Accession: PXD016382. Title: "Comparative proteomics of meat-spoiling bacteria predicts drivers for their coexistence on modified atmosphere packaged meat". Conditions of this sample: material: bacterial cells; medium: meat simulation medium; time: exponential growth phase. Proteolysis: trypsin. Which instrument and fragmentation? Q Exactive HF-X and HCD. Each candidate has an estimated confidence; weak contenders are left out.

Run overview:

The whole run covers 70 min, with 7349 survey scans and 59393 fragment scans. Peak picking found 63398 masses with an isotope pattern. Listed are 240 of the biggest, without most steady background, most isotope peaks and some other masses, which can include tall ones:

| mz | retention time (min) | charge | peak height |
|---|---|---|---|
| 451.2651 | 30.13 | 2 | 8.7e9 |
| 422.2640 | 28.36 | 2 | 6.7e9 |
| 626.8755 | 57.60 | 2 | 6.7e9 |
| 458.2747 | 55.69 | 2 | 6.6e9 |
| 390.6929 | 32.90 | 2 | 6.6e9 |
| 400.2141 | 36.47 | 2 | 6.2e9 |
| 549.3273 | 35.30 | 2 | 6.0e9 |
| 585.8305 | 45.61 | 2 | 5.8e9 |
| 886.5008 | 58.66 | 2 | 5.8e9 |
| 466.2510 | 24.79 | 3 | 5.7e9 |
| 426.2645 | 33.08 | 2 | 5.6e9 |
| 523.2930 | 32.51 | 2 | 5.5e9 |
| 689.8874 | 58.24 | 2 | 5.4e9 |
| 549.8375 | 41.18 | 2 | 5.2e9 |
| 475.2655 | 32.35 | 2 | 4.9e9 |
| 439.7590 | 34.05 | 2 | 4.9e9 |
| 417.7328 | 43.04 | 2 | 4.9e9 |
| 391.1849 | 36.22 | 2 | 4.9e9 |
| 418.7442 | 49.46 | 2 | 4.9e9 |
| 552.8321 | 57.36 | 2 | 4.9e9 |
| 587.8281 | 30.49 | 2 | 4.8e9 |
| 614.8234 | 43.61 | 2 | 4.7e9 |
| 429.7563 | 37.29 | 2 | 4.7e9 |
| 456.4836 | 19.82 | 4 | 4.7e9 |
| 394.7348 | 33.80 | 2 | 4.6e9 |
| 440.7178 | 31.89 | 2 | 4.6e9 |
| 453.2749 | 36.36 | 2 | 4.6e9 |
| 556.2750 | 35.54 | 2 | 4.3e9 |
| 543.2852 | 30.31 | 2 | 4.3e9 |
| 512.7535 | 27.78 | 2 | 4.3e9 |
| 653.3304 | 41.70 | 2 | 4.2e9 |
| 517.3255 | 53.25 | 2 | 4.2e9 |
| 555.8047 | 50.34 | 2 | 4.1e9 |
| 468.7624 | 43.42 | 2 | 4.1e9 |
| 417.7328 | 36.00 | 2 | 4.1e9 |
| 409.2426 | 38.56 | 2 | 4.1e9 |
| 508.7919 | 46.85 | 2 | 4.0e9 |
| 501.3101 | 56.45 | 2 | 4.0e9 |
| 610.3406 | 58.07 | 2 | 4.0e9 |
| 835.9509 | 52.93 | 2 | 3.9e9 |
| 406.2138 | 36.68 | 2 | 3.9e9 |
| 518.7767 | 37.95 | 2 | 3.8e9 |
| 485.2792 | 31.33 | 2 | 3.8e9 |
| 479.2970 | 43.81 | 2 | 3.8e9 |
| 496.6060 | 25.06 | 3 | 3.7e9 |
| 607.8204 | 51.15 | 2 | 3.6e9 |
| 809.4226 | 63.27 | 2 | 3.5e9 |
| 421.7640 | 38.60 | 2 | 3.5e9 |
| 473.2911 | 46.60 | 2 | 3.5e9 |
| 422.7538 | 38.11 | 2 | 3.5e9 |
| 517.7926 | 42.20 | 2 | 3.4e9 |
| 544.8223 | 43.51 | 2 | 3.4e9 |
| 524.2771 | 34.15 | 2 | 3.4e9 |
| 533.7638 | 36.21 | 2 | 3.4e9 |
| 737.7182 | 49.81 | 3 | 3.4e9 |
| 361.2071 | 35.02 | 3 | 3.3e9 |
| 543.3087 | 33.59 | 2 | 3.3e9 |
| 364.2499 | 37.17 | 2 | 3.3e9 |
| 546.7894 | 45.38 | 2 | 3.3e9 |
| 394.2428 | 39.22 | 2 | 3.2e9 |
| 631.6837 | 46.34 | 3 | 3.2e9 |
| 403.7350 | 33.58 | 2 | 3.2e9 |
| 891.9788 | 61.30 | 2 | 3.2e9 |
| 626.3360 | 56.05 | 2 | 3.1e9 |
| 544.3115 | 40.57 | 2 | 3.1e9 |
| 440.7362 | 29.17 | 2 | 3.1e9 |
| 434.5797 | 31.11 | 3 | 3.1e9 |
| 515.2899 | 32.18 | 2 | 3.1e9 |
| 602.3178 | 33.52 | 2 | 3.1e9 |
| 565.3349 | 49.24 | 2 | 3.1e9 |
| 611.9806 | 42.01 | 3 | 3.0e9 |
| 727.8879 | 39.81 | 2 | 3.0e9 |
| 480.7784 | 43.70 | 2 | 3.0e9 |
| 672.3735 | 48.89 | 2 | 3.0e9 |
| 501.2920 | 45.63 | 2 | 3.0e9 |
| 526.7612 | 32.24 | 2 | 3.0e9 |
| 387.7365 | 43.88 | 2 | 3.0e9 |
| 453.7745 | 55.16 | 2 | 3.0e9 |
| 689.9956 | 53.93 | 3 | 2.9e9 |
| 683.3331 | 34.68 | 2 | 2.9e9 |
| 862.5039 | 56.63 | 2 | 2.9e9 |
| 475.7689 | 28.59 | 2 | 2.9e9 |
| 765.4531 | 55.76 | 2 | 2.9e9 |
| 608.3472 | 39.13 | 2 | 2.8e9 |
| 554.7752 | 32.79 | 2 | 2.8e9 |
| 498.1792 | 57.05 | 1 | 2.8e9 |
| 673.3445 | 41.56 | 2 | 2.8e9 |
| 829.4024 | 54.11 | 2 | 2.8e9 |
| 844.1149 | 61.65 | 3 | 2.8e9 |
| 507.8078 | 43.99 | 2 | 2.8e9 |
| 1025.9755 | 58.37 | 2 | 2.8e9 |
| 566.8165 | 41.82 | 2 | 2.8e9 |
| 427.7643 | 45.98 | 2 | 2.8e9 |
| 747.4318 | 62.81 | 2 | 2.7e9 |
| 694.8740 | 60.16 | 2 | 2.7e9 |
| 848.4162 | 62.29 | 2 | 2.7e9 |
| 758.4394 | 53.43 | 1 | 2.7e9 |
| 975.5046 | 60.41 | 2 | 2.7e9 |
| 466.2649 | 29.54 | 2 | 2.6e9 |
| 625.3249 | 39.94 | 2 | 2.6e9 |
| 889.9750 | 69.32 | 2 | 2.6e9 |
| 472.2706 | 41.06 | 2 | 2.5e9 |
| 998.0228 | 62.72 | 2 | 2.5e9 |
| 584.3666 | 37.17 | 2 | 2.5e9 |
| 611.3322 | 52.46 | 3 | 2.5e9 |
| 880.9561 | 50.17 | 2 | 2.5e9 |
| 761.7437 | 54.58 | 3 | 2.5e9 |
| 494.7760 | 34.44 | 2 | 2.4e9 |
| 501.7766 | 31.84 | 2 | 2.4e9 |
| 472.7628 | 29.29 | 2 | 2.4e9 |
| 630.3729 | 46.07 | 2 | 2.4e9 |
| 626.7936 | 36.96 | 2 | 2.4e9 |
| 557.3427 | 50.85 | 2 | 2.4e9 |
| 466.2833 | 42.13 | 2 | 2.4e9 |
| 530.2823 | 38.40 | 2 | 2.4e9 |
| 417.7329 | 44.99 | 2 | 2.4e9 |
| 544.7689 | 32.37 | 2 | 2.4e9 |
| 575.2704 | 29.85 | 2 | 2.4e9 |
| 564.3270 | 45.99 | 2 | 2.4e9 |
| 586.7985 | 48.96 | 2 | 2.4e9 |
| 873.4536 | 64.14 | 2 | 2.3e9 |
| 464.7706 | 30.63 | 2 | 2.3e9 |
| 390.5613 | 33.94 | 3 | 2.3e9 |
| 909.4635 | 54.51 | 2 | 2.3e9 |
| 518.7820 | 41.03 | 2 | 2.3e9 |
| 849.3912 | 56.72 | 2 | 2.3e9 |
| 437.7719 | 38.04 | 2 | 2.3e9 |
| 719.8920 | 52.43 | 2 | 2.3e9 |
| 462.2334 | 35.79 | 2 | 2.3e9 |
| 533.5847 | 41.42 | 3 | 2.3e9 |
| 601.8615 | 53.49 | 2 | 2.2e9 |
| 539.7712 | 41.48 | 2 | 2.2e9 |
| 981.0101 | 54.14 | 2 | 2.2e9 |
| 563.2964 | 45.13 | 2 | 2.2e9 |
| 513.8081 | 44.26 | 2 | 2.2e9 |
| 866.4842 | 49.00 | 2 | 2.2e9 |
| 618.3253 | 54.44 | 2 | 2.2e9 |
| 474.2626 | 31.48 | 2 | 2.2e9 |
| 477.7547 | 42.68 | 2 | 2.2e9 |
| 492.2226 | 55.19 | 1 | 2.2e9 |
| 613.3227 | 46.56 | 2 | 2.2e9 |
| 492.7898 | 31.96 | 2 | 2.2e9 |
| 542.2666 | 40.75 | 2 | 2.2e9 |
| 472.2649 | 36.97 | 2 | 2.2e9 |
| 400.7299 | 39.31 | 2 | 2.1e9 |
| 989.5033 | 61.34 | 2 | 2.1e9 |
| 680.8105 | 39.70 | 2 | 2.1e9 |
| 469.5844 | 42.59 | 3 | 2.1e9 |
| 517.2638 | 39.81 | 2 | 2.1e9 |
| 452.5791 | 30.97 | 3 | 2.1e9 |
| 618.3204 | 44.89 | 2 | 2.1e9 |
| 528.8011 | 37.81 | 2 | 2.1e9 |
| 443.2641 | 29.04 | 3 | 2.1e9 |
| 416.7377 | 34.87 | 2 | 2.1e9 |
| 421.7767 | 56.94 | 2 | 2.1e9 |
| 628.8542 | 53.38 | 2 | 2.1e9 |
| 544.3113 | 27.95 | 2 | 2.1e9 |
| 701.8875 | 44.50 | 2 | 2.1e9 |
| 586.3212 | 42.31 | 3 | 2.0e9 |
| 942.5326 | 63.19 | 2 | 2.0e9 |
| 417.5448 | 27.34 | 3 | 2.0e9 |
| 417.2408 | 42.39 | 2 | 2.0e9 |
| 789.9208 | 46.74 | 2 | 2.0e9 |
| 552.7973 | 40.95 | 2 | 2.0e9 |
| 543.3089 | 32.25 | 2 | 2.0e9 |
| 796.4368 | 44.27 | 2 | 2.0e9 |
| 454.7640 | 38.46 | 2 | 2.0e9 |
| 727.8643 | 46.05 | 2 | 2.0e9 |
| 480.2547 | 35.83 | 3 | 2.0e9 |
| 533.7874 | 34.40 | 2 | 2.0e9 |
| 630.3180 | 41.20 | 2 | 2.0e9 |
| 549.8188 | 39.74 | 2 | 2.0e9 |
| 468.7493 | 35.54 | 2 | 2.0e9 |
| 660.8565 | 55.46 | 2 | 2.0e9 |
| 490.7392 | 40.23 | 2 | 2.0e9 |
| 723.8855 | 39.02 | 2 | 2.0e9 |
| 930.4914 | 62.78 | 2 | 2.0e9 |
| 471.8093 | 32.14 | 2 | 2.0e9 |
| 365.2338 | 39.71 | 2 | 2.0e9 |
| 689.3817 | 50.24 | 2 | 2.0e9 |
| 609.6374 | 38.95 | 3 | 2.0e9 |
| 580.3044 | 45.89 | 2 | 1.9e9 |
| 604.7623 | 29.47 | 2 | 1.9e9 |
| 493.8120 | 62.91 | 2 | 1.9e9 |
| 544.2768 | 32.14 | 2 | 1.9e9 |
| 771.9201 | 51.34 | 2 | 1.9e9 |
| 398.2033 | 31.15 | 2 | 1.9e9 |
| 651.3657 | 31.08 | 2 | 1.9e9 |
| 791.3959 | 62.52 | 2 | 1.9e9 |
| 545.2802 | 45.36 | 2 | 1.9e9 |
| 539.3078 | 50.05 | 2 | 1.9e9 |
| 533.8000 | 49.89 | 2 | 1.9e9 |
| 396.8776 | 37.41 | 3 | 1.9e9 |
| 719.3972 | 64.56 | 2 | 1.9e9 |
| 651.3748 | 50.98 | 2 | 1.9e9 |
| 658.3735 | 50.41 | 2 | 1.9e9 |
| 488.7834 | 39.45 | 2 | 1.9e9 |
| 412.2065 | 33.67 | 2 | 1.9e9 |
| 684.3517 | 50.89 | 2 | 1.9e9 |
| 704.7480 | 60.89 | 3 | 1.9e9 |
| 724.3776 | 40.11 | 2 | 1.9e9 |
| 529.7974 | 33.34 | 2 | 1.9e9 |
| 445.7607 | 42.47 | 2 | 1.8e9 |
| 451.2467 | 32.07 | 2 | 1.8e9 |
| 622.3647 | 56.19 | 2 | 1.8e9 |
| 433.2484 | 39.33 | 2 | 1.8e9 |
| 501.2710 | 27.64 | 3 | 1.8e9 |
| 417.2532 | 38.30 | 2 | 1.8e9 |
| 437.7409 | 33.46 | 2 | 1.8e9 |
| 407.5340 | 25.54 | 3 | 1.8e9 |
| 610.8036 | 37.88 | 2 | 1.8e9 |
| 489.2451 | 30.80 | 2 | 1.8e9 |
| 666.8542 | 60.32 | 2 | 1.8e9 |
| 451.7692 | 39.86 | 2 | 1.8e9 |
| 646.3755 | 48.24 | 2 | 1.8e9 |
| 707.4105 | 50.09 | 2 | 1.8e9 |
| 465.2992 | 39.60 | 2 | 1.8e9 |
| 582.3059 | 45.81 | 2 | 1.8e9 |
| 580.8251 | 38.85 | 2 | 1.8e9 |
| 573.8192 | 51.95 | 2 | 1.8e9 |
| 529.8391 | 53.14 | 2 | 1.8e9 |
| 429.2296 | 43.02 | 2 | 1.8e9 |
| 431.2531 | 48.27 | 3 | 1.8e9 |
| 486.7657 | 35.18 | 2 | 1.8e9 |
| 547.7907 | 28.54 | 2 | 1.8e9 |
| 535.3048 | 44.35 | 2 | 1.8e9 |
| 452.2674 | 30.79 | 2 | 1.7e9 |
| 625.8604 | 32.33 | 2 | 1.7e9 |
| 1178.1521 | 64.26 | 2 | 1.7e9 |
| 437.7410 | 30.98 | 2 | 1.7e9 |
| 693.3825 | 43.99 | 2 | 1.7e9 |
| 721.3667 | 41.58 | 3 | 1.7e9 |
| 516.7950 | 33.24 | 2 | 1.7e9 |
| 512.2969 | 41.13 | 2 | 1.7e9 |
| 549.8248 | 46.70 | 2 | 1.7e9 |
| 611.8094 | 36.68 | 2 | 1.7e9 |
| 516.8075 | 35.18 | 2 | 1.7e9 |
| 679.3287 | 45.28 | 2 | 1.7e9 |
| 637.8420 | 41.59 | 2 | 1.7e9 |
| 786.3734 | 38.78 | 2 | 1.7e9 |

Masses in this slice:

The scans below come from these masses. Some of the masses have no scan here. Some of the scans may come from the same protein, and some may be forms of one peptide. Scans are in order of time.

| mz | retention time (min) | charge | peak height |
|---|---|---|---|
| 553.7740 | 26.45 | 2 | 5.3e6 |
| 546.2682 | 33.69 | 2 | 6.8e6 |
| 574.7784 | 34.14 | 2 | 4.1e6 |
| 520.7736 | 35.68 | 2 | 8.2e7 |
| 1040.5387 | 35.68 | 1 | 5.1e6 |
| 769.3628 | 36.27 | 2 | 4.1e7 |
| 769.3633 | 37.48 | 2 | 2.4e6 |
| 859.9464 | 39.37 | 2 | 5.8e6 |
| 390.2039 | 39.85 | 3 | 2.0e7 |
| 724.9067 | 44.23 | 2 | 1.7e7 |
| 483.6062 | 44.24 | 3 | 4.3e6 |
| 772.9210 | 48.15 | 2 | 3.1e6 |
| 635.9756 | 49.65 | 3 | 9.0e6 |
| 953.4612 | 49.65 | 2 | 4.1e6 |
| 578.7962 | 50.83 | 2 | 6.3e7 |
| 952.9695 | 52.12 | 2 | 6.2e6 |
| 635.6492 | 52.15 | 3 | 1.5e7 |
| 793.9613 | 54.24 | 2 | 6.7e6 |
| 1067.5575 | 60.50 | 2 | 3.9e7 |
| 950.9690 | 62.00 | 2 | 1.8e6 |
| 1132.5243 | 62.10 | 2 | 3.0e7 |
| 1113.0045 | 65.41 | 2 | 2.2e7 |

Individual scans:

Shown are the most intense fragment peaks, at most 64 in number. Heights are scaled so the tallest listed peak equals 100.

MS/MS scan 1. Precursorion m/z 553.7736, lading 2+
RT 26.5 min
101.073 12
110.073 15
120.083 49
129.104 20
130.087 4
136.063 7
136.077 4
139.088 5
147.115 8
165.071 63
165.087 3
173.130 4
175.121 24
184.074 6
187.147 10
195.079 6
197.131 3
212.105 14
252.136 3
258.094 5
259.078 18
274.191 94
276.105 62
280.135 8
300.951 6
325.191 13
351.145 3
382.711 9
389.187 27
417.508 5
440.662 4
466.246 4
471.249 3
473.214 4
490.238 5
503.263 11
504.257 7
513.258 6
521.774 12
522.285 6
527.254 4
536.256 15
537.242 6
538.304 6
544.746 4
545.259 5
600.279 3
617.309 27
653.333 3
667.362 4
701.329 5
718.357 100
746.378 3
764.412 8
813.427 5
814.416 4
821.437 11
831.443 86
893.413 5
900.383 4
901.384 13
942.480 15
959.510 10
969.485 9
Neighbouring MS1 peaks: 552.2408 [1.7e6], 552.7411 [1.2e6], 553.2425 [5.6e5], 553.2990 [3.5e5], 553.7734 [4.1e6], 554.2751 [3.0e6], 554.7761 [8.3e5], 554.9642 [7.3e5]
Peak identities: {"y1 +R": 175.12, "y2 +V": 274.19, "y4 +ND": 503.26, "y4^2+": 252.14, "y5 +N": 617.31, "y6 +T": 718.36, "y7 +L": 831.44, "y8 +Q": 959.51, "b2 +M(+15.99)Q": 276.11, "b3 +L": 389.19, "b4 +T": 490.24, "y5-NH3": 600.28, "y6-NH3": 701.33, "y7-H2O": 813.43, "y7-NH3": 814.42, "y8-NH3": 942.48, "y8-H2O^2+": 471.25, "b2-CH4SO": 212.11, "b2-H2O": 258.09, "b2-NH3": 259.08, "b3-CH4SO": 325.19, "b4-NH3": 473.21, "precursor-CH4SO^2+": 521.77, "precursor-NH3^2+": 545.26, "imm. Q": 101.07}
Rank 1: M(+15.99)QLTNNDVR
How sure: near certain
Protein: Phosphatase PAP2 family protein (KII88_02750, A0AB35FXY4)

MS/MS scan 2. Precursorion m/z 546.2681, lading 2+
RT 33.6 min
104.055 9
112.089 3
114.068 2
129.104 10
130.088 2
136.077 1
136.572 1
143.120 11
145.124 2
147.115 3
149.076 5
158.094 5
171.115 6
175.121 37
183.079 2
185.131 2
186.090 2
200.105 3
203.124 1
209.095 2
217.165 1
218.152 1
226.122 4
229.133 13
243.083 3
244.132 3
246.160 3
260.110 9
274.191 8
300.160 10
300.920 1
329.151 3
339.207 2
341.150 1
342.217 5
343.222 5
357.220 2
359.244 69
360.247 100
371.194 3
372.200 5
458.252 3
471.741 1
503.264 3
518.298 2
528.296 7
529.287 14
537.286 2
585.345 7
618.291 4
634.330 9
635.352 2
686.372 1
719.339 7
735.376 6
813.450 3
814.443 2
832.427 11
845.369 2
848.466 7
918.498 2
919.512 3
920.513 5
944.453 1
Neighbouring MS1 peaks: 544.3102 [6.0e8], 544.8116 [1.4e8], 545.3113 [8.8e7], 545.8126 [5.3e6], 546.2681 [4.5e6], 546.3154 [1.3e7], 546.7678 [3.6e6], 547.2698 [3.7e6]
Against scan 1, the neutral mass is about 15.01 Da lighter. Recurring here: that scan's y1, y2 and y4.
Peak identities: {"y1 +R": 175.12, "y2 +V": 274.19, "y4 +ND": 503.26, "y5 +N(+0.98)": 618.29, "y6 +T": 719.34, "y7 +L": 832.43, "b2 +MQ": 260.11, "y1-NH3": 158.09, "y8-H2O^2+": 471.74, "b2-NH3": 243.08, "int NDV": 329.15, "imm. M": 104.06, "imm. R-NH3": 112.09}
Rank 1: MQLTN(+0.98)NDVR
How sure: very likely
Protein: Phosphatase PAP2 family protein (KII88_02750, A0AB35FXY4)

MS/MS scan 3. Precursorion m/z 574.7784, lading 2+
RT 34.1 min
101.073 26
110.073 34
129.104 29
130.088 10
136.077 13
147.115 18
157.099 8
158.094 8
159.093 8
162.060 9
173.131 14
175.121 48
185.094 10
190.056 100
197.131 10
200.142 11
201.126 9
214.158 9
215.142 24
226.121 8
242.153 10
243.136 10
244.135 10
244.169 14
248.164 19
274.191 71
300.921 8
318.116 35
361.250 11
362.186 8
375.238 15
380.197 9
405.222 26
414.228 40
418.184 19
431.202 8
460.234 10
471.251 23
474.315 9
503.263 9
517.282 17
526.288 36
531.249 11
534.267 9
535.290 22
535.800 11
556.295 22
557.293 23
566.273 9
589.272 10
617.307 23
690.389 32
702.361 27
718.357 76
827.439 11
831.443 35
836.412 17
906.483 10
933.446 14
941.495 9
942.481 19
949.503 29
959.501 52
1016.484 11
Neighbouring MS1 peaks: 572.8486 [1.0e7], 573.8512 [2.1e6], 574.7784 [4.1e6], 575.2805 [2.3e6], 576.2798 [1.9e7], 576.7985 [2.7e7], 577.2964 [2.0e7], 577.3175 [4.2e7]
Relative to scan 1, the neutral mass is about 42.01 Da heavier. The peaks in common include that scan's y1, y2, y4, y5, y6, y7 and y8. Shifted by that mass: that scan's b2 to 318.12, b3 to 431.20.
Peak identities: {"y1 +R": 175.12, "y2 +V": 274.19, "y4 +ND": 503.26, "y5 +N": 617.31, "y6 +T": 718.36, "y7 +L": 831.44, "y8 +Q": 959.50, "b1 +(+42.01)-M(+15.99)": 190.06, "b2 +Q": 318.12, "b3 +L": 431.20, "y1-NH3": 158.09, "y8-H2O": 941.50, "y8-NH3": 942.48, "y8-H2O^2+": 471.25, "a1": 162.06, "int LT-H2O": 197.13, "int QL-CO": 214.16, "int LT": 215.14, "int QL": 242.15, "imm. Q": 101.07}
Rank 1: (+42.01)-M(+15.99)QLTNNDVR
How sure: near certain
Protein: Phosphatase PAP2 family protein (KII88_02750, A0AB35FXY4)

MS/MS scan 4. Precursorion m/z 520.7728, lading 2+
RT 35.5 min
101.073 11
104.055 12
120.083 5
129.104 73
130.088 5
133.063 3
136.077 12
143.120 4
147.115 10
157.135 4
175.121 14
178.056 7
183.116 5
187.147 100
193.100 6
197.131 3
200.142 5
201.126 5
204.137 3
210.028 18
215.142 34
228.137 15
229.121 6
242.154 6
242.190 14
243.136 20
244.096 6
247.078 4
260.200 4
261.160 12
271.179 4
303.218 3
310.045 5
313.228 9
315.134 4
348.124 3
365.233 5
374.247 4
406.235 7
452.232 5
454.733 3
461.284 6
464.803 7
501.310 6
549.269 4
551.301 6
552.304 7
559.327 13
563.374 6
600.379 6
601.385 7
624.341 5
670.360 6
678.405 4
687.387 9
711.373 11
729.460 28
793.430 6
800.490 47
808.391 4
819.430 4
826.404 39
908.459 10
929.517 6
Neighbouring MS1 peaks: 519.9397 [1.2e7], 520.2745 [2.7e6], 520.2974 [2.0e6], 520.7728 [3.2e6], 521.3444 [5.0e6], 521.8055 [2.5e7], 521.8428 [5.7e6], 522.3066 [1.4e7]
Peak identities: {"y1 +K": 147.12, "y2 +L": 260.20, "y3 +N": 374.25, "y5 +YS": 624.34, "y6 +S": 711.37, "y7 +D": 826.40, "b2 +TL": 215.14, "y1-H2O": 129.10, "y1-NH3": 130.09, "y2-H2O": 242.19, "y7-H2O": 808.39, "b2-H2O": 197.13, "a2": 187.15, "imm. Y": 136.08}
Rank 1: TLDSYSNLK
How sure: near certain
Protein: Glycine betaine ABC transport system, permease protein OpuAB / Glycine betaine ABC transport system, glycine betaine-binding protein OpuAC (C122C_1103, A0ABP2BD70)
Probable second peptide in the scan: MDDDFIKR [z=2] - y1 175.12, b2 247.08, y2 303.22, y4 563.37, y5 678.41, y6 793.43, y7 908.46

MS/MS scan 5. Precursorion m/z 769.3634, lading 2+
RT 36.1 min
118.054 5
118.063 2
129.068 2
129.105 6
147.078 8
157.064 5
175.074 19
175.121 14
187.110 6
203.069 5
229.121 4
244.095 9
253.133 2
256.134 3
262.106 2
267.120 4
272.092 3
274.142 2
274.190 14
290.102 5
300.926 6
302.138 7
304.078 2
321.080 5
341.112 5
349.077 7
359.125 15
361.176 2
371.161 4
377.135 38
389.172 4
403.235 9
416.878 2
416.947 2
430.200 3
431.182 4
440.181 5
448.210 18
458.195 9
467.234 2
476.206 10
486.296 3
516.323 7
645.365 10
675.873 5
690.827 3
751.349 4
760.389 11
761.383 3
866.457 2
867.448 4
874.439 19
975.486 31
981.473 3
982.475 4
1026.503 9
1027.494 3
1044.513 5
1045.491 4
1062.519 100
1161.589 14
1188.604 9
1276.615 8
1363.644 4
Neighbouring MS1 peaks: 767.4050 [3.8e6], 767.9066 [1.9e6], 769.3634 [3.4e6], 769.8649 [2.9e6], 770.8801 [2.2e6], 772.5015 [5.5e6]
Peak identities: {"y1 +R": 175.12, "y2 +V": 274.19, "y3 +E": 403.24, "y4 +L": 516.32, "y5 +E": 645.37, "y6 +D": 760.39, "y7 +N": 874.44, "y8 +T": 975.49, "y9 +S": 1062.52, "y10 +V": 1161.59, "y11 +D": 1276.62, "y12 +S": 1363.64, "b2 +SS": 175.07, "b3 +S": 262.11, "b4 +D": 377.14, "b5 +V": 476.21, "y9-H2O": 1044.51, "y9-NH3": 1045.49, "b2-H2O": 157.06, "b3-H2O": 244.10, "b4-H2O": 359.13, "b5-H2O": 458.20, "a2": 147.08, "a5": 448.21, "int VS": 187.11, "int SD": 203.07, "int EV": 229.12, "int SSD-H2O": 272.09, "int SSD": 290.10, "int SDV": 302.14, "int SSDV": 389.17}
Rank 1: SSSDVSTNDELEVR
How sure: near certain
Protein: RQC P-site tRNA stabilizing factor (rqcP, A0A9Q3XSC0)

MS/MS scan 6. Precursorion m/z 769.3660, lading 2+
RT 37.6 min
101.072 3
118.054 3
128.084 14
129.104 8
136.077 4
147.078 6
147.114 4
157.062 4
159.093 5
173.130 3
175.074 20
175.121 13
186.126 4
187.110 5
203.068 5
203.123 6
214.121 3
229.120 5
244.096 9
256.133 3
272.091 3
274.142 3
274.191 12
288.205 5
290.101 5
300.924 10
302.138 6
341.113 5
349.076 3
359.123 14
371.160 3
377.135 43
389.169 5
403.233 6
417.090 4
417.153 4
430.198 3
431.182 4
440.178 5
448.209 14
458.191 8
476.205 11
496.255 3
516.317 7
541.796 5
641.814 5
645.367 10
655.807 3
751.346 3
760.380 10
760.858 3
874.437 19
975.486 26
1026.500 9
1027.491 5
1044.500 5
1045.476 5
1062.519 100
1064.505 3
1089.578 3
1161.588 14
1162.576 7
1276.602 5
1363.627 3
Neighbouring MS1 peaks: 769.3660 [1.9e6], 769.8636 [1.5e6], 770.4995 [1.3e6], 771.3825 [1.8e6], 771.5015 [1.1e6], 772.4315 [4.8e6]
Same precursor as scan 5. Shared peaks include scan 5's y2, y3, y4, y5, y7, y8, y9 and y10.
Peak identities: {"y1 +R": 175.12, "y2 +V": 274.19, "y3 +E": 403.23, "y4 +L": 516.32, "y5 +E": 645.37, "y7 +ND": 874.44, "y8 +T": 975.49, "y9 +S": 1062.52, "y10 +V": 1161.59, "b2 +SS": 175.07, "b4 +SD": 377.14, "b5 +V": 476.21, "y9-H2O": 1044.50, "b2-H2O": 157.06, "b3-H2O": 244.10, "b4-H2O": 359.12, "b5-H2O": 458.19, "a2": 147.08, "a5": 448.21, "int VS": 187.11, "int SD": 203.07, "int EV": 229.12, "int SSD-H2O": 272.09, "int SSD": 290.10, "int SDV": 302.14, "int SSDV": 389.17}
Rank 1: SSSDVSTNDELEVR
How sure: near certain
Protein: RQC P-site tRNA stabilizing factor (rqcP, A0A9Q3XSC0)

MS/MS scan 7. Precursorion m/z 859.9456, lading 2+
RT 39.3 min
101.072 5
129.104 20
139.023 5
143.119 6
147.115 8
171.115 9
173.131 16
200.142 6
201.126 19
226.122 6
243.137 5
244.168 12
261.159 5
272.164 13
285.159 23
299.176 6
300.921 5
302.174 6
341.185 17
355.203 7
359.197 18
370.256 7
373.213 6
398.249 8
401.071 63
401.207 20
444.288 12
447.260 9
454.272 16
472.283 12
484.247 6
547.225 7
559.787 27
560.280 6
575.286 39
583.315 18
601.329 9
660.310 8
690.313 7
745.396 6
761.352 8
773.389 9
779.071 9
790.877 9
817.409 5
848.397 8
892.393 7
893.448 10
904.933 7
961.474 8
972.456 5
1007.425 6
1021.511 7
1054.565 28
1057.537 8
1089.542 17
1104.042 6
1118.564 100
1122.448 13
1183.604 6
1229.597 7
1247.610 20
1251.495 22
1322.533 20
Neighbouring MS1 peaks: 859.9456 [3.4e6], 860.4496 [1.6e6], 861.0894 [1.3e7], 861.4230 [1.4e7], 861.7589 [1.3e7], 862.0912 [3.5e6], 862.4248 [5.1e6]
Peak identities: {"y1 +K": 147.12, "y4 +TAQ": 447.26, "y8": 893.45, "y10 +GA": 1021.51, "y11 +P": 1118.56, "y11^2+": 559.79, "y12 +E": 1247.61, "b2 +TV": 201.13, "b3 +T": 302.17, "b4 +G": 359.20, "b5 +I": 472.28, "b6 +E": 601.33, "y1-H2O": 129.10, "y11-CH4SO": 1054.57, "y12-CH4SO": 1183.60, "y12-H2O": 1229.60, "b4-H2O": 341.19, "b5-H2O": 454.27, "b6-H2O": 583.32, "a2": 173.13, "a5": 444.29, "int PGA": 226.12, "int TGI": 272.16, "int TGIE": 401.21, "imm. Q": 101.07}
Rank 1: TVTGIEPGAGEM(+15.99)ITAQK
How sure: near certain
Protein: Glycine betaine ABC transport system, permease protein OpuAB / Glycine betaine ABC transport system, glycine betaine-binding protein OpuAC (C122C_1103, A0ABP2BD70)

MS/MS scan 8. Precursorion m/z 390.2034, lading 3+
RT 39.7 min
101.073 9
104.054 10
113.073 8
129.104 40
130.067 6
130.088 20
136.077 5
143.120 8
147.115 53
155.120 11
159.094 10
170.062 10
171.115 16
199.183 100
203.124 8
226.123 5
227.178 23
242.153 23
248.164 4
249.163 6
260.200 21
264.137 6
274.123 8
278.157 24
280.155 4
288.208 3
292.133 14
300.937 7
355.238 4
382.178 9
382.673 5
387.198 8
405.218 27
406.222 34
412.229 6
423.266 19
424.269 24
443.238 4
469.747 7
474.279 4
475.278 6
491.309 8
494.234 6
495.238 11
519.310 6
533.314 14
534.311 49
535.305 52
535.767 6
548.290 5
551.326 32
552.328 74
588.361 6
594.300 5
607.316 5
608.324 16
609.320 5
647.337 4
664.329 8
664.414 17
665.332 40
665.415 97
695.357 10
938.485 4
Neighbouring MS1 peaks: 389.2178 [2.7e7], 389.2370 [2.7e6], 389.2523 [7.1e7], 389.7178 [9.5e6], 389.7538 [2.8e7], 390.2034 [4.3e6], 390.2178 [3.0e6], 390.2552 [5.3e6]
Peak identities: {"y1 +K": 147.12, "y2 +T": 248.16, "y4 +NW": 548.29, "y5 +F": 695.36, "y6^2+ +K": 412.23, "y7 +D": 938.49, "y7^2+": 469.75, "y1-H2O": 129.10, "y1-NH3": 130.09, "a2": 203.12, "imm. M": 104.05, "imm. W": 159.09}
Rank 1: VMDKFNWTK
How sure: very likely
Protein: Glycine betaine ABC transport system, permease protein OpuAB / Glycine betaine ABC transport system, glycine betaine-binding protein OpuAC (C122C_1103, A0ABP2BD70)

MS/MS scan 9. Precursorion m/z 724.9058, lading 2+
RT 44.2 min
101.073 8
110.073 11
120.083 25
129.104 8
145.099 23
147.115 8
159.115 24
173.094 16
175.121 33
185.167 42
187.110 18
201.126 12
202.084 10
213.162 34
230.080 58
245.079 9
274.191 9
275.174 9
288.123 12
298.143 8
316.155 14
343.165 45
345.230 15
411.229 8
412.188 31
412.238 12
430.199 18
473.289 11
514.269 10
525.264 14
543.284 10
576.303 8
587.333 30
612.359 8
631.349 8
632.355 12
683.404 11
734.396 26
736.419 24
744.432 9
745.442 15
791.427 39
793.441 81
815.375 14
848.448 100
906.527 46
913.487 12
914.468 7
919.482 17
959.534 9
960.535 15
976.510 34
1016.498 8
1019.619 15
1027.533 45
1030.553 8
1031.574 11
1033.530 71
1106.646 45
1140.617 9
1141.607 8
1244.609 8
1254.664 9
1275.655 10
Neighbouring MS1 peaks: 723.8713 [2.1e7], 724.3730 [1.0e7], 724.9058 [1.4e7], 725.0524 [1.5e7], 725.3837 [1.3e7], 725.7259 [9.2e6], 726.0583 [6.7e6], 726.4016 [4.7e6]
Peak identities: {"y1 +K": 147.12, "y3 +GA": 275.17, "y4 +H": 412.24, "y7 +PNL": 736.42, "y8 +G": 793.44, "y9 +L": 906.53, "y10 +L": 1019.62, "y11 +S": 1106.65, "b2 +ND": 230.08, "b3 +I": 343.17, "b4 +S": 430.20, "b5 +L": 543.28, "y1-H2O": 129.10, "y2-NH3": 201.13, "b4-H2O": 412.19, "a2": 202.08, "int DIS-H2O": 298.14, "int DIS": 316.16, "imm. H": 110.07}
Rank 1: NDISLLGPNLHGAK
How sure: near certain
Protein: Glycine betaine ABC transport system, permease protein OpuAB / Glycine betaine ABC transport system, glycine betaine-binding protein OpuAC (C122C_1103, A0ABP2BD70)
Probable second peptide in the scan: IVVYHATENLGGAGGFNQAVR [z=3] - y1 175.12, b2 213.16, y2 274.19, y3 345.23, y4 473.29, y5 587.33, b5 612.36, y7 791.43, y8 848.45, b8 913.49, y9 919.48, y10 976.51, b9 1027.53, y11 1033.53, b10 1140.62, b12 1254.66

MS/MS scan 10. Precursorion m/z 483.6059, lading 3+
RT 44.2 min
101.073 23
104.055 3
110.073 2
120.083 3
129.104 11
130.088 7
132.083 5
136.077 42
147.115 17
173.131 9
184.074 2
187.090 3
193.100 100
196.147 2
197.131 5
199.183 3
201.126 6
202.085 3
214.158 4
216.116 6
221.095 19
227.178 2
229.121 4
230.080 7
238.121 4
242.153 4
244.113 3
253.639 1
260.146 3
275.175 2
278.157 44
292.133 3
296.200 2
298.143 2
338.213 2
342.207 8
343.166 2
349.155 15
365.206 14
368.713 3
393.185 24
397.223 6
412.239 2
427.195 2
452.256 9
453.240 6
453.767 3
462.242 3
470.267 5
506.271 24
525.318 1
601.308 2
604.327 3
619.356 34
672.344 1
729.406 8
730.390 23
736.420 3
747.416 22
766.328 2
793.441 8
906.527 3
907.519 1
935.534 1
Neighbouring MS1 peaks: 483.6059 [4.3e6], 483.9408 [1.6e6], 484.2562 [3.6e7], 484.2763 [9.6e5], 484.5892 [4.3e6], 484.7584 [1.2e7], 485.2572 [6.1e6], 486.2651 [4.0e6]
The same neutral mass as scan 9, in a different charge state and at about the same time. Shared peaks include that scan's b2, b3, y1, y3, y4, y7, y8 and y9.
Peak identities: {"y1 +K": 147.12, "y3 +GA": 275.18, "y4 +H": 412.24, "y5 +L": 525.32, "y7 +PN": 736.42, "y7^2+": 368.71, "y8 +G": 793.44, "y8^2+": 397.22, "y9 +L": 906.53, "y9^2+": 453.77, "b2 +ND": 230.08, "b3 +I": 343.17, "y1-H2O": 129.10, "y1-NH3": 130.09, "y2-NH3": 201.13, "a2": 202.09, "imm. H": 110.07}
Rank 1: NDISLLGPNLHGAK
How sure: very likely
Protein: Glycine betaine ABC transport system, permease protein OpuAB / Glycine betaine ABC transport system, glycine betaine-binding protein OpuAC (C122C_1103, A0ABP2BD70)
Probable second peptide in the scan: GYQIIDMK [z=2] - b2 221.10, y2 278.16, b3 349.16, y3 393.19, b4 462.24, y4 506.27, y5 619.36, y6 747.42

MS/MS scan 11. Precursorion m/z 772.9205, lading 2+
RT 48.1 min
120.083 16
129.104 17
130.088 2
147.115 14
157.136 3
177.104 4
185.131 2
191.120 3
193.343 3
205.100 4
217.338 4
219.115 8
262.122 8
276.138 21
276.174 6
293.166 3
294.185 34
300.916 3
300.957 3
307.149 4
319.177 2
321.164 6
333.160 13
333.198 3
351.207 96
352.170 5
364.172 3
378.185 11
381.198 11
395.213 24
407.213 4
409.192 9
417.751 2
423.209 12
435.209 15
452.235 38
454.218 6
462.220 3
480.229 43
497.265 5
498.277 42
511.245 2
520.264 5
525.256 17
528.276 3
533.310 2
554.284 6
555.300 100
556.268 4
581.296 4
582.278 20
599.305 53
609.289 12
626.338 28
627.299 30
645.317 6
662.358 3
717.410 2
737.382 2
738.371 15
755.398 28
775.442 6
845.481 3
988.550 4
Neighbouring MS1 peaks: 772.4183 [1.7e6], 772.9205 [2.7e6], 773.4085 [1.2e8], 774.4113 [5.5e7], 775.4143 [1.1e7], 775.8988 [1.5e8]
Peak identities: {"y3 +TGR": 333.20, "y5 +TV": 533.31, "y6 +E": 662.36, "y7 +I": 775.44, "y9 +NV": 988.55, "b2 +AL": 185.13, "b5 +ENQ": 556.27, "y6-NH3": 645.32, "a2": 157.14}
Rank 1: ALENQNVIETVTGR picked at isotope +1
How sure: long shot
Protein: GntR family transcriptional regulator (C122C_1718, A0A9Q3XT29), if the peptide is right

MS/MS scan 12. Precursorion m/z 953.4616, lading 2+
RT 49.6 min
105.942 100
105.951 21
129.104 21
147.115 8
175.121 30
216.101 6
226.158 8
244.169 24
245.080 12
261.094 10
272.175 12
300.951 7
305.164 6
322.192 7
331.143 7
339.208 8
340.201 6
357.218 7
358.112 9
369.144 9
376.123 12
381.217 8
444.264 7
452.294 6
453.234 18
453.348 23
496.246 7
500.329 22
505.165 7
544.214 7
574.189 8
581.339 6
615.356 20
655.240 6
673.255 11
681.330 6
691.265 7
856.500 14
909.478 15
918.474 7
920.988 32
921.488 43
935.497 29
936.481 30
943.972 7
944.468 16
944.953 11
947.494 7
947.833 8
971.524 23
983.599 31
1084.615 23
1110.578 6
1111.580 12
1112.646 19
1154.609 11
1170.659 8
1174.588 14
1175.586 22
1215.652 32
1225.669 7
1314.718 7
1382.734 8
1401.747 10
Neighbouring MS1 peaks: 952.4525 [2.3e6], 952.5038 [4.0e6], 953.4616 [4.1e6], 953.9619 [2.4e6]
Peak identities: {"y1 +K": 147.12, "y2 +P": 244.17, "y5 +GAK": 500.33, "y6 +N(+0.98)": 615.36, "y8 +IQ": 856.50, "y9 +D": 971.52, "y10 +L": 1084.62, "y11 +M": 1215.65, "y12 +V": 1314.72, "y13 +S": 1401.75, "b2 +ED": 245.08, "b3 +M": 376.12, "b4 +E": 505.17, "b6 +SV": 691.27, "y1-H2O": 129.10, "y2-H2O": 226.16, "b3-H2O": 358.11, "b5-H2O": 574.19, "b6-H2O": 673.26, "precursor-H2O^2+": 944.47, "precursor-NH3^2+": 944.95}
Rank 1: EDMESVMLDIQN(+0.98)GAKPK
How sure: near certain
Protein: Glycine betaine ABC transport system, permease protein OpuAB / Glycine betaine ABC transport system, glycine betaine-binding protein OpuAC (C122C_1103, A0ABP2BD70)

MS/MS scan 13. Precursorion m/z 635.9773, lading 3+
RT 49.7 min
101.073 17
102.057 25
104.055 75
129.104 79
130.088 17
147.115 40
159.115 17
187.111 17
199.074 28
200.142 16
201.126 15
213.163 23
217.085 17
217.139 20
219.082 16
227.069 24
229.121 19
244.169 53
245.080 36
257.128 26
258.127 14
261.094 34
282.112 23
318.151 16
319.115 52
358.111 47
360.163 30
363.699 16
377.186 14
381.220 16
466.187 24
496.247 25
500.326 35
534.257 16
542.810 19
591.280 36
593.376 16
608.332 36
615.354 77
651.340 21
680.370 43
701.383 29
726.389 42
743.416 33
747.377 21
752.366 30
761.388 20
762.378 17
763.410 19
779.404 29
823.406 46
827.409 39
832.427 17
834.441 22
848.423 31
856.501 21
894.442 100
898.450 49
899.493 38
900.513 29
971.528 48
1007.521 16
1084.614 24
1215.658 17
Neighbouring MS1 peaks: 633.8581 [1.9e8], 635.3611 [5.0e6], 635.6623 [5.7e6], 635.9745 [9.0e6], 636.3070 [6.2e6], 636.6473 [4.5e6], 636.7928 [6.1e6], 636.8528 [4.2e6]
The same neutral mass as scan 12, in a different charge state and at about the same time. Shared peaks include scan 12's y1, y2, y5, y6, y8, y9, y10 and y11.
Peak identities: {"y1 +K": 147.12, "y2 +P": 244.17, "y5 +GAK": 500.33, "y6 +N(+0.98)": 615.35, "y7 +Q": 743.42, "y8 +I": 856.50, "y9 +D": 971.53, "y10 +L": 1084.61, "y10^2+": 542.81, "y11 +M": 1215.66, "y11^2+": 608.33, "y13^2+ +SV": 701.38, "b2 +ED": 245.08, "y1-H2O": 129.10, "y1-NH3": 130.09, "y7-NH3": 726.39, "y7-NH3^2+": 363.70, "b2-H2O": 227.07, "b3-H2O": 358.11, "a1": 102.06, "a2": 217.09, "int SVM": 318.15, "int MLD": 360.16, "imm. Q": 101.07, "imm. M": 104.06}
Rank 1: EDMESVMLDIQN(+0.98)GAKPK
How sure: near certain
Protein: Glycine betaine ABC transport system, permease protein OpuAB / Glycine betaine ABC transport system, glycine betaine-binding protein OpuAC (C122C_1103, A0ABP2BD70)

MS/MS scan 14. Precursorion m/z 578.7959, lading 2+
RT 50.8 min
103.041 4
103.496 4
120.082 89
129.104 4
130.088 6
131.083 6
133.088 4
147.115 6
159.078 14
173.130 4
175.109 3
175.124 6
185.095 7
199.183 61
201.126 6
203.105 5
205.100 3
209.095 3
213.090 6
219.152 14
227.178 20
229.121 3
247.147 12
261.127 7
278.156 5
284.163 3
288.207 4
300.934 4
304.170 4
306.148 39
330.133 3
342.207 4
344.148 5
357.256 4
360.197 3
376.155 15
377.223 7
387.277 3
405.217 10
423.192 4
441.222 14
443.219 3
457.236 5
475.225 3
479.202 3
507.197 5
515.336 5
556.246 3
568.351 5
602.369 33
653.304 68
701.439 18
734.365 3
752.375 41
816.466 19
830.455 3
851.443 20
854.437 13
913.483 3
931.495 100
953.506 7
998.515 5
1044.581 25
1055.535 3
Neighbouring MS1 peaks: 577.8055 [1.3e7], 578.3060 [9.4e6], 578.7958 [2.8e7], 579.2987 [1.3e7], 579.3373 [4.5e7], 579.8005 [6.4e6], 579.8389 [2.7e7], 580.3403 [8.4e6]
Peak identities: {"y1 +K": 147.12, "y2 +M": 278.16, "y3 +Y": 441.22, "y4 +D": 556.25, "y5 +P": 653.30, "y6 +V": 752.38, "y7 +V": 851.44, "y8 +F": 998.52, "y9 +G": 1055.54, "b2 +TG": 159.08, "b3 +F": 306.15, "b4 +V": 405.22, "y1-H2O": 129.10, "y1-NH3": 130.09, "y2-NH3": 261.13, "y6-H2O": 734.37, "a2": 131.08, "a4": 377.22, "int PD-CO": 185.10, "int GF": 205.10, "int PD": 213.09, "int FV-CO": 219.15, "int FV": 247.15, "int GFV": 304.17, "int PDY": 376.16, "int VPDY": 475.23, "int PDYM": 507.20, "imm. F": 120.08}
Rank 1: TGFVVPDYMK
How sure: near certain
Protein: Glycine betaine ABC transport system, permease protein OpuAB / Glycine betaine ABC transport system, glycine betaine-binding protein OpuAC (C122C_1103, A0ABP2BD70)
Probable second peptide in the scan: ILDDVSQVLR [z=2] - b2 227.18, y2 288.21, b3 342.21, y3 387.28, b4 457.24, y4 515.34, y5 602.37, y6 701.44, y7 816.47, y8 931.50, y9 1044.58

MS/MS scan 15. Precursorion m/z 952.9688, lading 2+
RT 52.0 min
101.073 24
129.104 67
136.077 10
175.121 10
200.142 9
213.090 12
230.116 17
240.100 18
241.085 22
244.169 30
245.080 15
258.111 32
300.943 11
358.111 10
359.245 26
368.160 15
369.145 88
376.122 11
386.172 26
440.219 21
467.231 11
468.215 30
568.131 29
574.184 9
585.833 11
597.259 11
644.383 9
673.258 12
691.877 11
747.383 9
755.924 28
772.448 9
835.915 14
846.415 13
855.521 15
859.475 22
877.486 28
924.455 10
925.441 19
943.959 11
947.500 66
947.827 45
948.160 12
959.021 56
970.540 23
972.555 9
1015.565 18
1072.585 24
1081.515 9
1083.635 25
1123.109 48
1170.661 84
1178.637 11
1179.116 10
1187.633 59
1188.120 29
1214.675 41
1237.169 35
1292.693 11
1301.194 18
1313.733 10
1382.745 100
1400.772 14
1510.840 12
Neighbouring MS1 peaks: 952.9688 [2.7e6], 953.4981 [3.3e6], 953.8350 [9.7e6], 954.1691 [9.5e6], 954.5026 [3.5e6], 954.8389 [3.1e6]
Relative to scan 12, this peptide measures about 0.99 Da lighter. Shared peaks include scan 12's b2, b3 and y2. Shifted by that mass: that scan's y8 to 855.52, y9 to 970.54, y10 to 1083.64, y11 to 1214.68, y12 to 1313.73.
Peak identities: {"y2 +PK": 244.17, "y8": 855.52, "y9 +D": 970.54, "y10 +L": 1083.64, "y11 +M": 1214.68, "y12 +V": 1313.73, "y13 +S": 1400.77, "b2 +ED": 245.08, "b3 +M": 376.12, "y1-H2O": 129.10, "y13-H2O": 1382.75, "y13-H2O^2+": 691.88, "b3-H2O": 358.11, "b5-H2O": 574.18, "b6-H2O": 673.26, "precursor-H2O^2+": 943.96, "imm. Q": 101.07}
Rank 1: EDMESVMLDIQNGAKPK
How sure: near certain
Protein: Glycine betaine ABC transport system, permease protein OpuAB / Glycine betaine ABC transport system, glycine betaine-binding protein OpuAC (C122C_1103, A0ABP2BD70)

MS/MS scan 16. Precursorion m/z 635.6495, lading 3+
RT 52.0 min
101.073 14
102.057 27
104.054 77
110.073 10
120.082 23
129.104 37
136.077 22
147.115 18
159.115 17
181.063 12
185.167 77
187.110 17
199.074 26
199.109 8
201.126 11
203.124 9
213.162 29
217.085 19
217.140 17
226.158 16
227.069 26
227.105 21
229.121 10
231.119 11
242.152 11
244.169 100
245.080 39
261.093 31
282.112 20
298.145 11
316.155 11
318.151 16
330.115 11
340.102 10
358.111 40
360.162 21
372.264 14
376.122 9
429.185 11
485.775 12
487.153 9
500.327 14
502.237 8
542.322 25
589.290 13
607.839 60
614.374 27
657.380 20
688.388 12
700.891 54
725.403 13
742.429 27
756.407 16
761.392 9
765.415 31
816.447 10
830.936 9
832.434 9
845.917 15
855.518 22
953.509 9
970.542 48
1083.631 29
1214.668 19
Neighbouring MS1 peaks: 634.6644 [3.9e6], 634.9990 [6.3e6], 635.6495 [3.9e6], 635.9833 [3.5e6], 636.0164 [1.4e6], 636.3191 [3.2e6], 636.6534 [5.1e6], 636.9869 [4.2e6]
The same neutral mass as scan 15, in a different charge state and at about the same time. The peaks in common include scan 15's b2, b3, y2, y8, y9, y10 and y11.
Peak identities: {"y1 +K": 147.12, "y2 +P": 244.17, "y3 +K": 372.26, "y5 +GA": 500.33, "y6 +N": 614.37, "y7 +Q": 742.43, "y8 +I": 855.52, "y9 +D": 970.54, "y9^2+": 485.78, "y10 +L": 1083.63, "y10^2+": 542.32, "y11 +M": 1214.67, "y11^2+": 607.84, "y12^2+ +V": 657.38, "y13^2+ +S": 700.89, "y14^2+ +E": 765.42, "y15^2+ +M": 830.94, "b2 +ED": 245.08, "b3 +M": 376.12, "y1-H2O": 129.10, "y2-H2O": 226.16, "y5-NH3^2+": 242.15, "y7-NH3": 725.40, "y9-NH3": 953.51, "y14-H2O^2+": 756.41, "b2-H2O": 227.07, "b3-H2O": 358.11, "b4-H2O": 487.15, "a1": 102.06, "a2": 217.09, "int SV-CO": 159.12, "int SV": 187.11, "int LD-CO": 201.13, "int VM-CO": 203.12, "int LD": 229.12, "int VM": 231.12, "int ME": 261.09, "int ESV-H2O": 298.15, "int ESV": 316.16, "int SVM": 318.15, "int MLD": 360.16, "imm. Q": 101.07, "imm. M": 104.05}
Rank 1: EDMESVMLDIQNGAKPK
How sure: near certain
Protein: Glycine betaine ABC transport system, permease protein OpuAB / Glycine betaine ABC transport system, glycine betaine-binding protein OpuAC (C122C_1103, A0ABP2BD70)

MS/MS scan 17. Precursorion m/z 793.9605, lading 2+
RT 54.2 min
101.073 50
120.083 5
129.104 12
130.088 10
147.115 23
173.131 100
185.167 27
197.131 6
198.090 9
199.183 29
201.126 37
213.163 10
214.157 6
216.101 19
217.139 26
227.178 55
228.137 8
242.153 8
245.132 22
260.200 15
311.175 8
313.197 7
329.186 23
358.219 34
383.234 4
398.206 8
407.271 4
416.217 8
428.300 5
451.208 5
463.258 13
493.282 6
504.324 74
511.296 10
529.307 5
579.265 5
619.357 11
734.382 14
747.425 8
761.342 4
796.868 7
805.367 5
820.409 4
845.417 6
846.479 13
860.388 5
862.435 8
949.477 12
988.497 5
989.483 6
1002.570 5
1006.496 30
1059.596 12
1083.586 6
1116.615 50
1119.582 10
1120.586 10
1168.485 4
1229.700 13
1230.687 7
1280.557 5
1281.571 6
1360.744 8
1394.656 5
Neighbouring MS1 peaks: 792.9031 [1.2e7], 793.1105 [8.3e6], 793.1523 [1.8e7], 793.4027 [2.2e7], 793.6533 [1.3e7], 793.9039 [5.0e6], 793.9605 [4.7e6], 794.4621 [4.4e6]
Peak identities: {"y1 +K": 147.12, "y4 +TSQ": 463.26, "y8": 846.48, "y10 +GV": 1002.57, "y11 +G": 1059.60, "y12 +G": 1116.62, "y13 +I": 1229.70, "y14 +M": 1360.74, "b2 +LI": 227.18, "b3 +M": 358.22, "y1-H2O": 129.10, "y1-NH3": 130.09, "a2": 199.18, "int IGG": 228.14, "int VTSQ": 416.22, "imm. Q": 101.07}
Rank 1: LIMIGGGVVNAVTSQK
How sure: near certain
Protein: Glycine betaine ABC transport system, permease protein OpuAB / Glycine betaine ABC transport system, glycine betaine-binding protein OpuAC (C122C_1103, A0ABP2BD70)

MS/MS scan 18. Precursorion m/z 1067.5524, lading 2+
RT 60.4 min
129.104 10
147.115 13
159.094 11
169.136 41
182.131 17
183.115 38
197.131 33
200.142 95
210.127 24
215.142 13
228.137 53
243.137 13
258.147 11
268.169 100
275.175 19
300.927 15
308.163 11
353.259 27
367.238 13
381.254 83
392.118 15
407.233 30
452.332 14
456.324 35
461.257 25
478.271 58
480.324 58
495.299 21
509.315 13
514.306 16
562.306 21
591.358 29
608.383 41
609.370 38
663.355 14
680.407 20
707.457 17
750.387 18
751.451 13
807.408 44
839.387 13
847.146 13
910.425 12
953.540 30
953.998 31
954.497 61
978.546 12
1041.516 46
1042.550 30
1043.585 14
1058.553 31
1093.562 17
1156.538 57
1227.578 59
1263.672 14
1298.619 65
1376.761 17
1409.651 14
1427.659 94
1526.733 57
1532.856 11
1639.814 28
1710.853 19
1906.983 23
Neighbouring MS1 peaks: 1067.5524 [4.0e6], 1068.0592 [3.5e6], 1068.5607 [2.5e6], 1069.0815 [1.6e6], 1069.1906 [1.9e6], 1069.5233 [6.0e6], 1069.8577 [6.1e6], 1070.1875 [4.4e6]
Peak identities: {"y1 +K": 147.12, "y2 +Q": 275.18, "y3 +W": 461.26, "y4 +T": 562.31, "y5 +T": 663.36, "y6 +S": 750.39, "y7 +G": 807.41, "y9 +SF": 1041.52, "y10 +D": 1156.54, "y11 +A": 1227.58, "y12 +A": 1298.62, "y13 +E": 1427.66, "y14 +V": 1526.73, "y15 +L": 1639.81, "y16 +A": 1710.85, "y18 +PV": 1906.98, "y18^2+": 954.00, "b2 +QV": 228.14, "b5 +PVA": 495.30, "b6 +L": 608.38, "b7 +V": 707.46, "y1-H2O": 129.10, "y2-NH3": 258.15, "y13-H2O": 1409.65, "b2-H2O": 210.13, "b3-NH3": 308.16, "b4-NH3": 407.23, "b5-NH3": 478.27, "b6-NH3": 591.36, "a2": 200.14, "precursor-H2O^2+": 1058.55, "int VP-CO": 169.14, "int VP": 197.13, "int PVA": 268.17, "int VPVA": 367.24, "int PVAL": 381.25, "int PVALV": 480.32, "int PVALVE": 609.37, "imm. W": 159.09, "y18^2+ M+1": 954.50}
Rank 1: QVPVALVEAADSFGSTTWQK
How sure: very likely
Protein: Glycine betaine ABC transport system, permease protein OpuAB / Glycine betaine ABC transport system, glycine betaine-binding protein OpuAC (C122C_1103, A0ABP2BD70)

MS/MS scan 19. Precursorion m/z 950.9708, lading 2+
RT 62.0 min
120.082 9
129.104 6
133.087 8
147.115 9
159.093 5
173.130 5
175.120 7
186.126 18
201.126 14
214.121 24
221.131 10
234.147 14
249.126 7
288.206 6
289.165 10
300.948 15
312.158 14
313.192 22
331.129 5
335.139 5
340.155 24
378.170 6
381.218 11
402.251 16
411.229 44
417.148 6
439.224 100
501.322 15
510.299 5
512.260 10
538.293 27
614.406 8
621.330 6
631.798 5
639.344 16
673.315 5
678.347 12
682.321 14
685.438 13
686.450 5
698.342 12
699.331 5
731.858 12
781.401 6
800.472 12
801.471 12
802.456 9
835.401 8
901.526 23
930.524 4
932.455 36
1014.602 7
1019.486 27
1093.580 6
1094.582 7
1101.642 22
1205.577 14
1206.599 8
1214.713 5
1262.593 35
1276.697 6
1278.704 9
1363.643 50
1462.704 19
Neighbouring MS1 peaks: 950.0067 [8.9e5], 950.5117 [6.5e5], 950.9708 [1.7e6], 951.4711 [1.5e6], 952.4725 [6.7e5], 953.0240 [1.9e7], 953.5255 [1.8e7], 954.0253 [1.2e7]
Peak identities: {"y1 +K": 147.12, "y2 +S": 234.15, "y3 +F": 381.22, "y4 +M": 512.26, "y5 +W": 698.34, "y6 +H": 835.40, "y7 +P": 932.46, "y8 +S": 1019.49, "y9 +W": 1205.58, "y10 +G": 1262.59, "y10^2+": 631.80, "y11 +T": 1363.64, "y11^2+": 682.32, "y12 +V": 1462.70, "y12^2+": 731.86, "y13^2+ +V": 781.40, "b3 +(-17.03)-QDI": 340.16, "b4 +V": 439.22, "b5 +V": 538.29, "b6 +T": 639.34, "y1-H2O": 129.10, "y11-H2O^2+": 673.32, "b6-H2O": 621.33, "b7-H2O": 678.35, "a3": 312.16, "a4": 411.23, "a5": 510.30, "int VT-CO": 173.13, "int VT": 201.13, "imm. F": 120.08, "imm. W": 159.09}
Rank 1: (-17.03)-QDIVVTGWSPHWMFSK
How sure: near certain
Protein: Glycine betaine ABC transport system, permease protein OpuAB / Glycine betaine ABC transport system, glycine betaine-binding protein OpuAC (C122C_1103, A0ABP2BD70)

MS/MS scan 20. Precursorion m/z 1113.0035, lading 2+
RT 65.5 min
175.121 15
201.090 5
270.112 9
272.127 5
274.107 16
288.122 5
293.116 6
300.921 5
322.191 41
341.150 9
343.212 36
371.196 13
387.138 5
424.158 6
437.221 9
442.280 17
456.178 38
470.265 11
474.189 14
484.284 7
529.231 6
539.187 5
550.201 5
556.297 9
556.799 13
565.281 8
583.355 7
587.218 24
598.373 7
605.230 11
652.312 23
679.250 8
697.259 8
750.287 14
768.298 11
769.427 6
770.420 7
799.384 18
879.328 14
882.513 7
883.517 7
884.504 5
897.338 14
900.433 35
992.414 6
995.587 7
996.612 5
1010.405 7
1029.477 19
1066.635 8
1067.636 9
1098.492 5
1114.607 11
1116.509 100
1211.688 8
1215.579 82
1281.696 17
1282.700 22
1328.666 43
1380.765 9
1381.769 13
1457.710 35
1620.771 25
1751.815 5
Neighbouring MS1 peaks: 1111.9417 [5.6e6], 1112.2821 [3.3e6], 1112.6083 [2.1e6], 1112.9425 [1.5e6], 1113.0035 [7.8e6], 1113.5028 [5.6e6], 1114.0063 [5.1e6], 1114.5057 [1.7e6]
Peak identities: {"y1 +R": 175.12, "y2 +F": 322.19, "y3 +D": 437.22, "y4 +Q": 565.28, "y5 +S": 652.31, "y6 +F": 799.38, "y7 +T": 900.43, "y8 +E": 1029.48, "y9 +S": 1116.51, "y10 +V": 1215.58, "y11 +I": 1328.67, "y12 +E": 1457.71, "y13 +Y": 1620.77, "y14 +M": 1751.82, "b2 +EA": 201.09, "b3 +S": 288.12, "b5 +AD": 474.19, "b6 +M": 605.23, "b7 +Y": 768.30, "b8 +E": 897.34, "y9-H2O": 1098.49, "b3-H2O": 270.11, "b4-H2O": 341.15, "b5-H2O": 456.18, "b6-H2O": 587.22, "b7-H2O": 750.29, "b8-H2O": 879.33, "b9-H2O": 992.41, "int SAD": 274.11, "int YE": 293.12, "int MYE": 424.16, "int DMYE": 539.19}
Rank 1: EASADMYEIVSETFSQDFR
How sure: near certain
Protein: RQC P-site tRNA stabilizing factor (rqcP, A0A9Q3XSC0)

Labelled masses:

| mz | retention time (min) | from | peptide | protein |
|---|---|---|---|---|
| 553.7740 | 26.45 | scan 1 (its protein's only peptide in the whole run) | M(+15.99)QLTNNDVR | Phosphatase PAP2 family protein (A0AB35FXY4) (rests on one peptide) |
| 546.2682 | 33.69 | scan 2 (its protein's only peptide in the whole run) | MQLTN(+0.98)NDVR | Phosphatase PAP2 family protein (A0AB35FXY4) (rests on one peptide) |
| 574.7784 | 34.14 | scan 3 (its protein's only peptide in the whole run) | (+42.01)-M(+15.99)QLTNNDVR | Phosphatase PAP2 family protein (A0AB35FXY4) (rests on one peptide) |
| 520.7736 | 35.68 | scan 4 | TLDSYSNLK | Glycine betaine ABC transport system, permease protein OpuAB / Glycine betaine ABC transport system, glycine betaine-binding protein OpuAC (A0ABP2BD70) |
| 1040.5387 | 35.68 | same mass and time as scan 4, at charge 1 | TLDSYSNLK | Glycine betaine ABC transport system, permease protein OpuAB / Glycine betaine ABC transport system, glycine betaine-binding protein OpuAC (A0ABP2BD70) |
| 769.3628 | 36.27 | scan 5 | SSSDVSTNDELEVR | rqcP |
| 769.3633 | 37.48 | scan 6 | SSSDVSTNDELEVR | rqcP |
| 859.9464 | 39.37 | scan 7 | TVTGIEPGAGEM(+15.99)ITAQK | Glycine betaine ABC transport system, permease protein OpuAB / Glycine betaine ABC transport system, glycine betaine-binding protein OpuAC (A0ABP2BD70) |
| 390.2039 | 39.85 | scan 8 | VMDKFNWTK | Glycine betaine ABC transport system, permease protein OpuAB / Glycine betaine ABC transport system, glycine betaine-binding protein OpuAC (A0ABP2BD70) |
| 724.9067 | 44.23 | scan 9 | NDISLLGPNLHGAK | Glycine betaine ABC transport system, permease protein OpuAB / Glycine betaine ABC transport system, glycine betaine-binding protein OpuAC (A0ABP2BD70) |
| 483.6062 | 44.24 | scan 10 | NDISLLGPNLHGAK | Glycine betaine ABC transport system, permease protein OpuAB / Glycine betaine ABC transport system, glycine betaine-binding protein OpuAC (A0ABP2BD70) |
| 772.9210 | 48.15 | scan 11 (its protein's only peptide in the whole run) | ALENQNVIETVTGR picked at isotope +1 (only a guess) | GntR family transcriptional regulator (A0A9Q3XT29), if the peptide is right (rests on one peptide) |
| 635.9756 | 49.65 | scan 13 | EDMESVMLDIQN(+0.98)GAKPK | Glycine betaine ABC transport system, permease protein OpuAB / Glycine betaine ABC transport system, glycine betaine-binding protein OpuAC (A0ABP2BD70) |
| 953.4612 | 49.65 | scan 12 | EDMESVMLDIQN(+0.98)GAKPK | Glycine betaine ABC transport system, permease protein OpuAB / Glycine betaine ABC transport system, glycine betaine-binding protein OpuAC (A0ABP2BD70) |
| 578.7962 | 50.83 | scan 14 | TGFVVPDYMK | Glycine betaine ABC transport system, permease protein OpuAB / Glycine betaine ABC transport system, glycine betaine-binding protein OpuAC (A0ABP2BD70) |
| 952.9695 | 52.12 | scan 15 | EDMESVMLDIQNGAKPK | Glycine betaine ABC transport system, permease protein OpuAB / Glycine betaine ABC transport system, glycine betaine-binding protein OpuAC (A0ABP2BD70) |
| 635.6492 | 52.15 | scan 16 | EDMESVMLDIQNGAKPK | Glycine betaine ABC transport system, permease protein OpuAB / Glycine betaine ABC transport system, glycine betaine-binding protein OpuAC (A0ABP2BD70) |
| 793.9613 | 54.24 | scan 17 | LIMIGGGVVNAVTSQK | Glycine betaine ABC transport system, permease protein OpuAB / Glycine betaine ABC transport system, glycine betaine-binding protein OpuAC (A0ABP2BD70) |
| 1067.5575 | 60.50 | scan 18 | QVPVALVEAADSFGSTTWQK | Glycine betaine ABC transport system, permease protein OpuAB / Glycine betaine ABC transport system, glycine betaine-binding protein OpuAC (A0ABP2BD70) |
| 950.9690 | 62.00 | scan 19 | (-17.03)-QDIVVTGWSPHWMFSK | Glycine betaine ABC transport system, permease protein OpuAB / Glycine betaine ABC transport system, glycine betaine-binding protein OpuAC (A0ABP2BD70) |
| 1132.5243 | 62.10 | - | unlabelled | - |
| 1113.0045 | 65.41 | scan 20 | EASADMYEIVSETFSQDFR | rqcP |

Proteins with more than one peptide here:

- Scans 4, 7, 8, 9, 10, 12, 13, 14, 15, 16, 17, 18 and 19: 9 peptides of Glycine betaine ABC transport system, permease protein OpuAB / Glycine betaine ABC transport system, glycine betaine-binding protein OpuAC (C122C_1103, A0ABP2BD70). These scans cover residues 179-198, 297-312, 386-409, 423-448, 472-487 and 524-549 of its 568 residues.
- Scans 5, 6 and 20: 2 peptides of RQC P-site tRNA stabilizing factor (rqcP, A0A9Q3XSC0). These scans cover residues 37-50 and 70-88 of its 94 residues.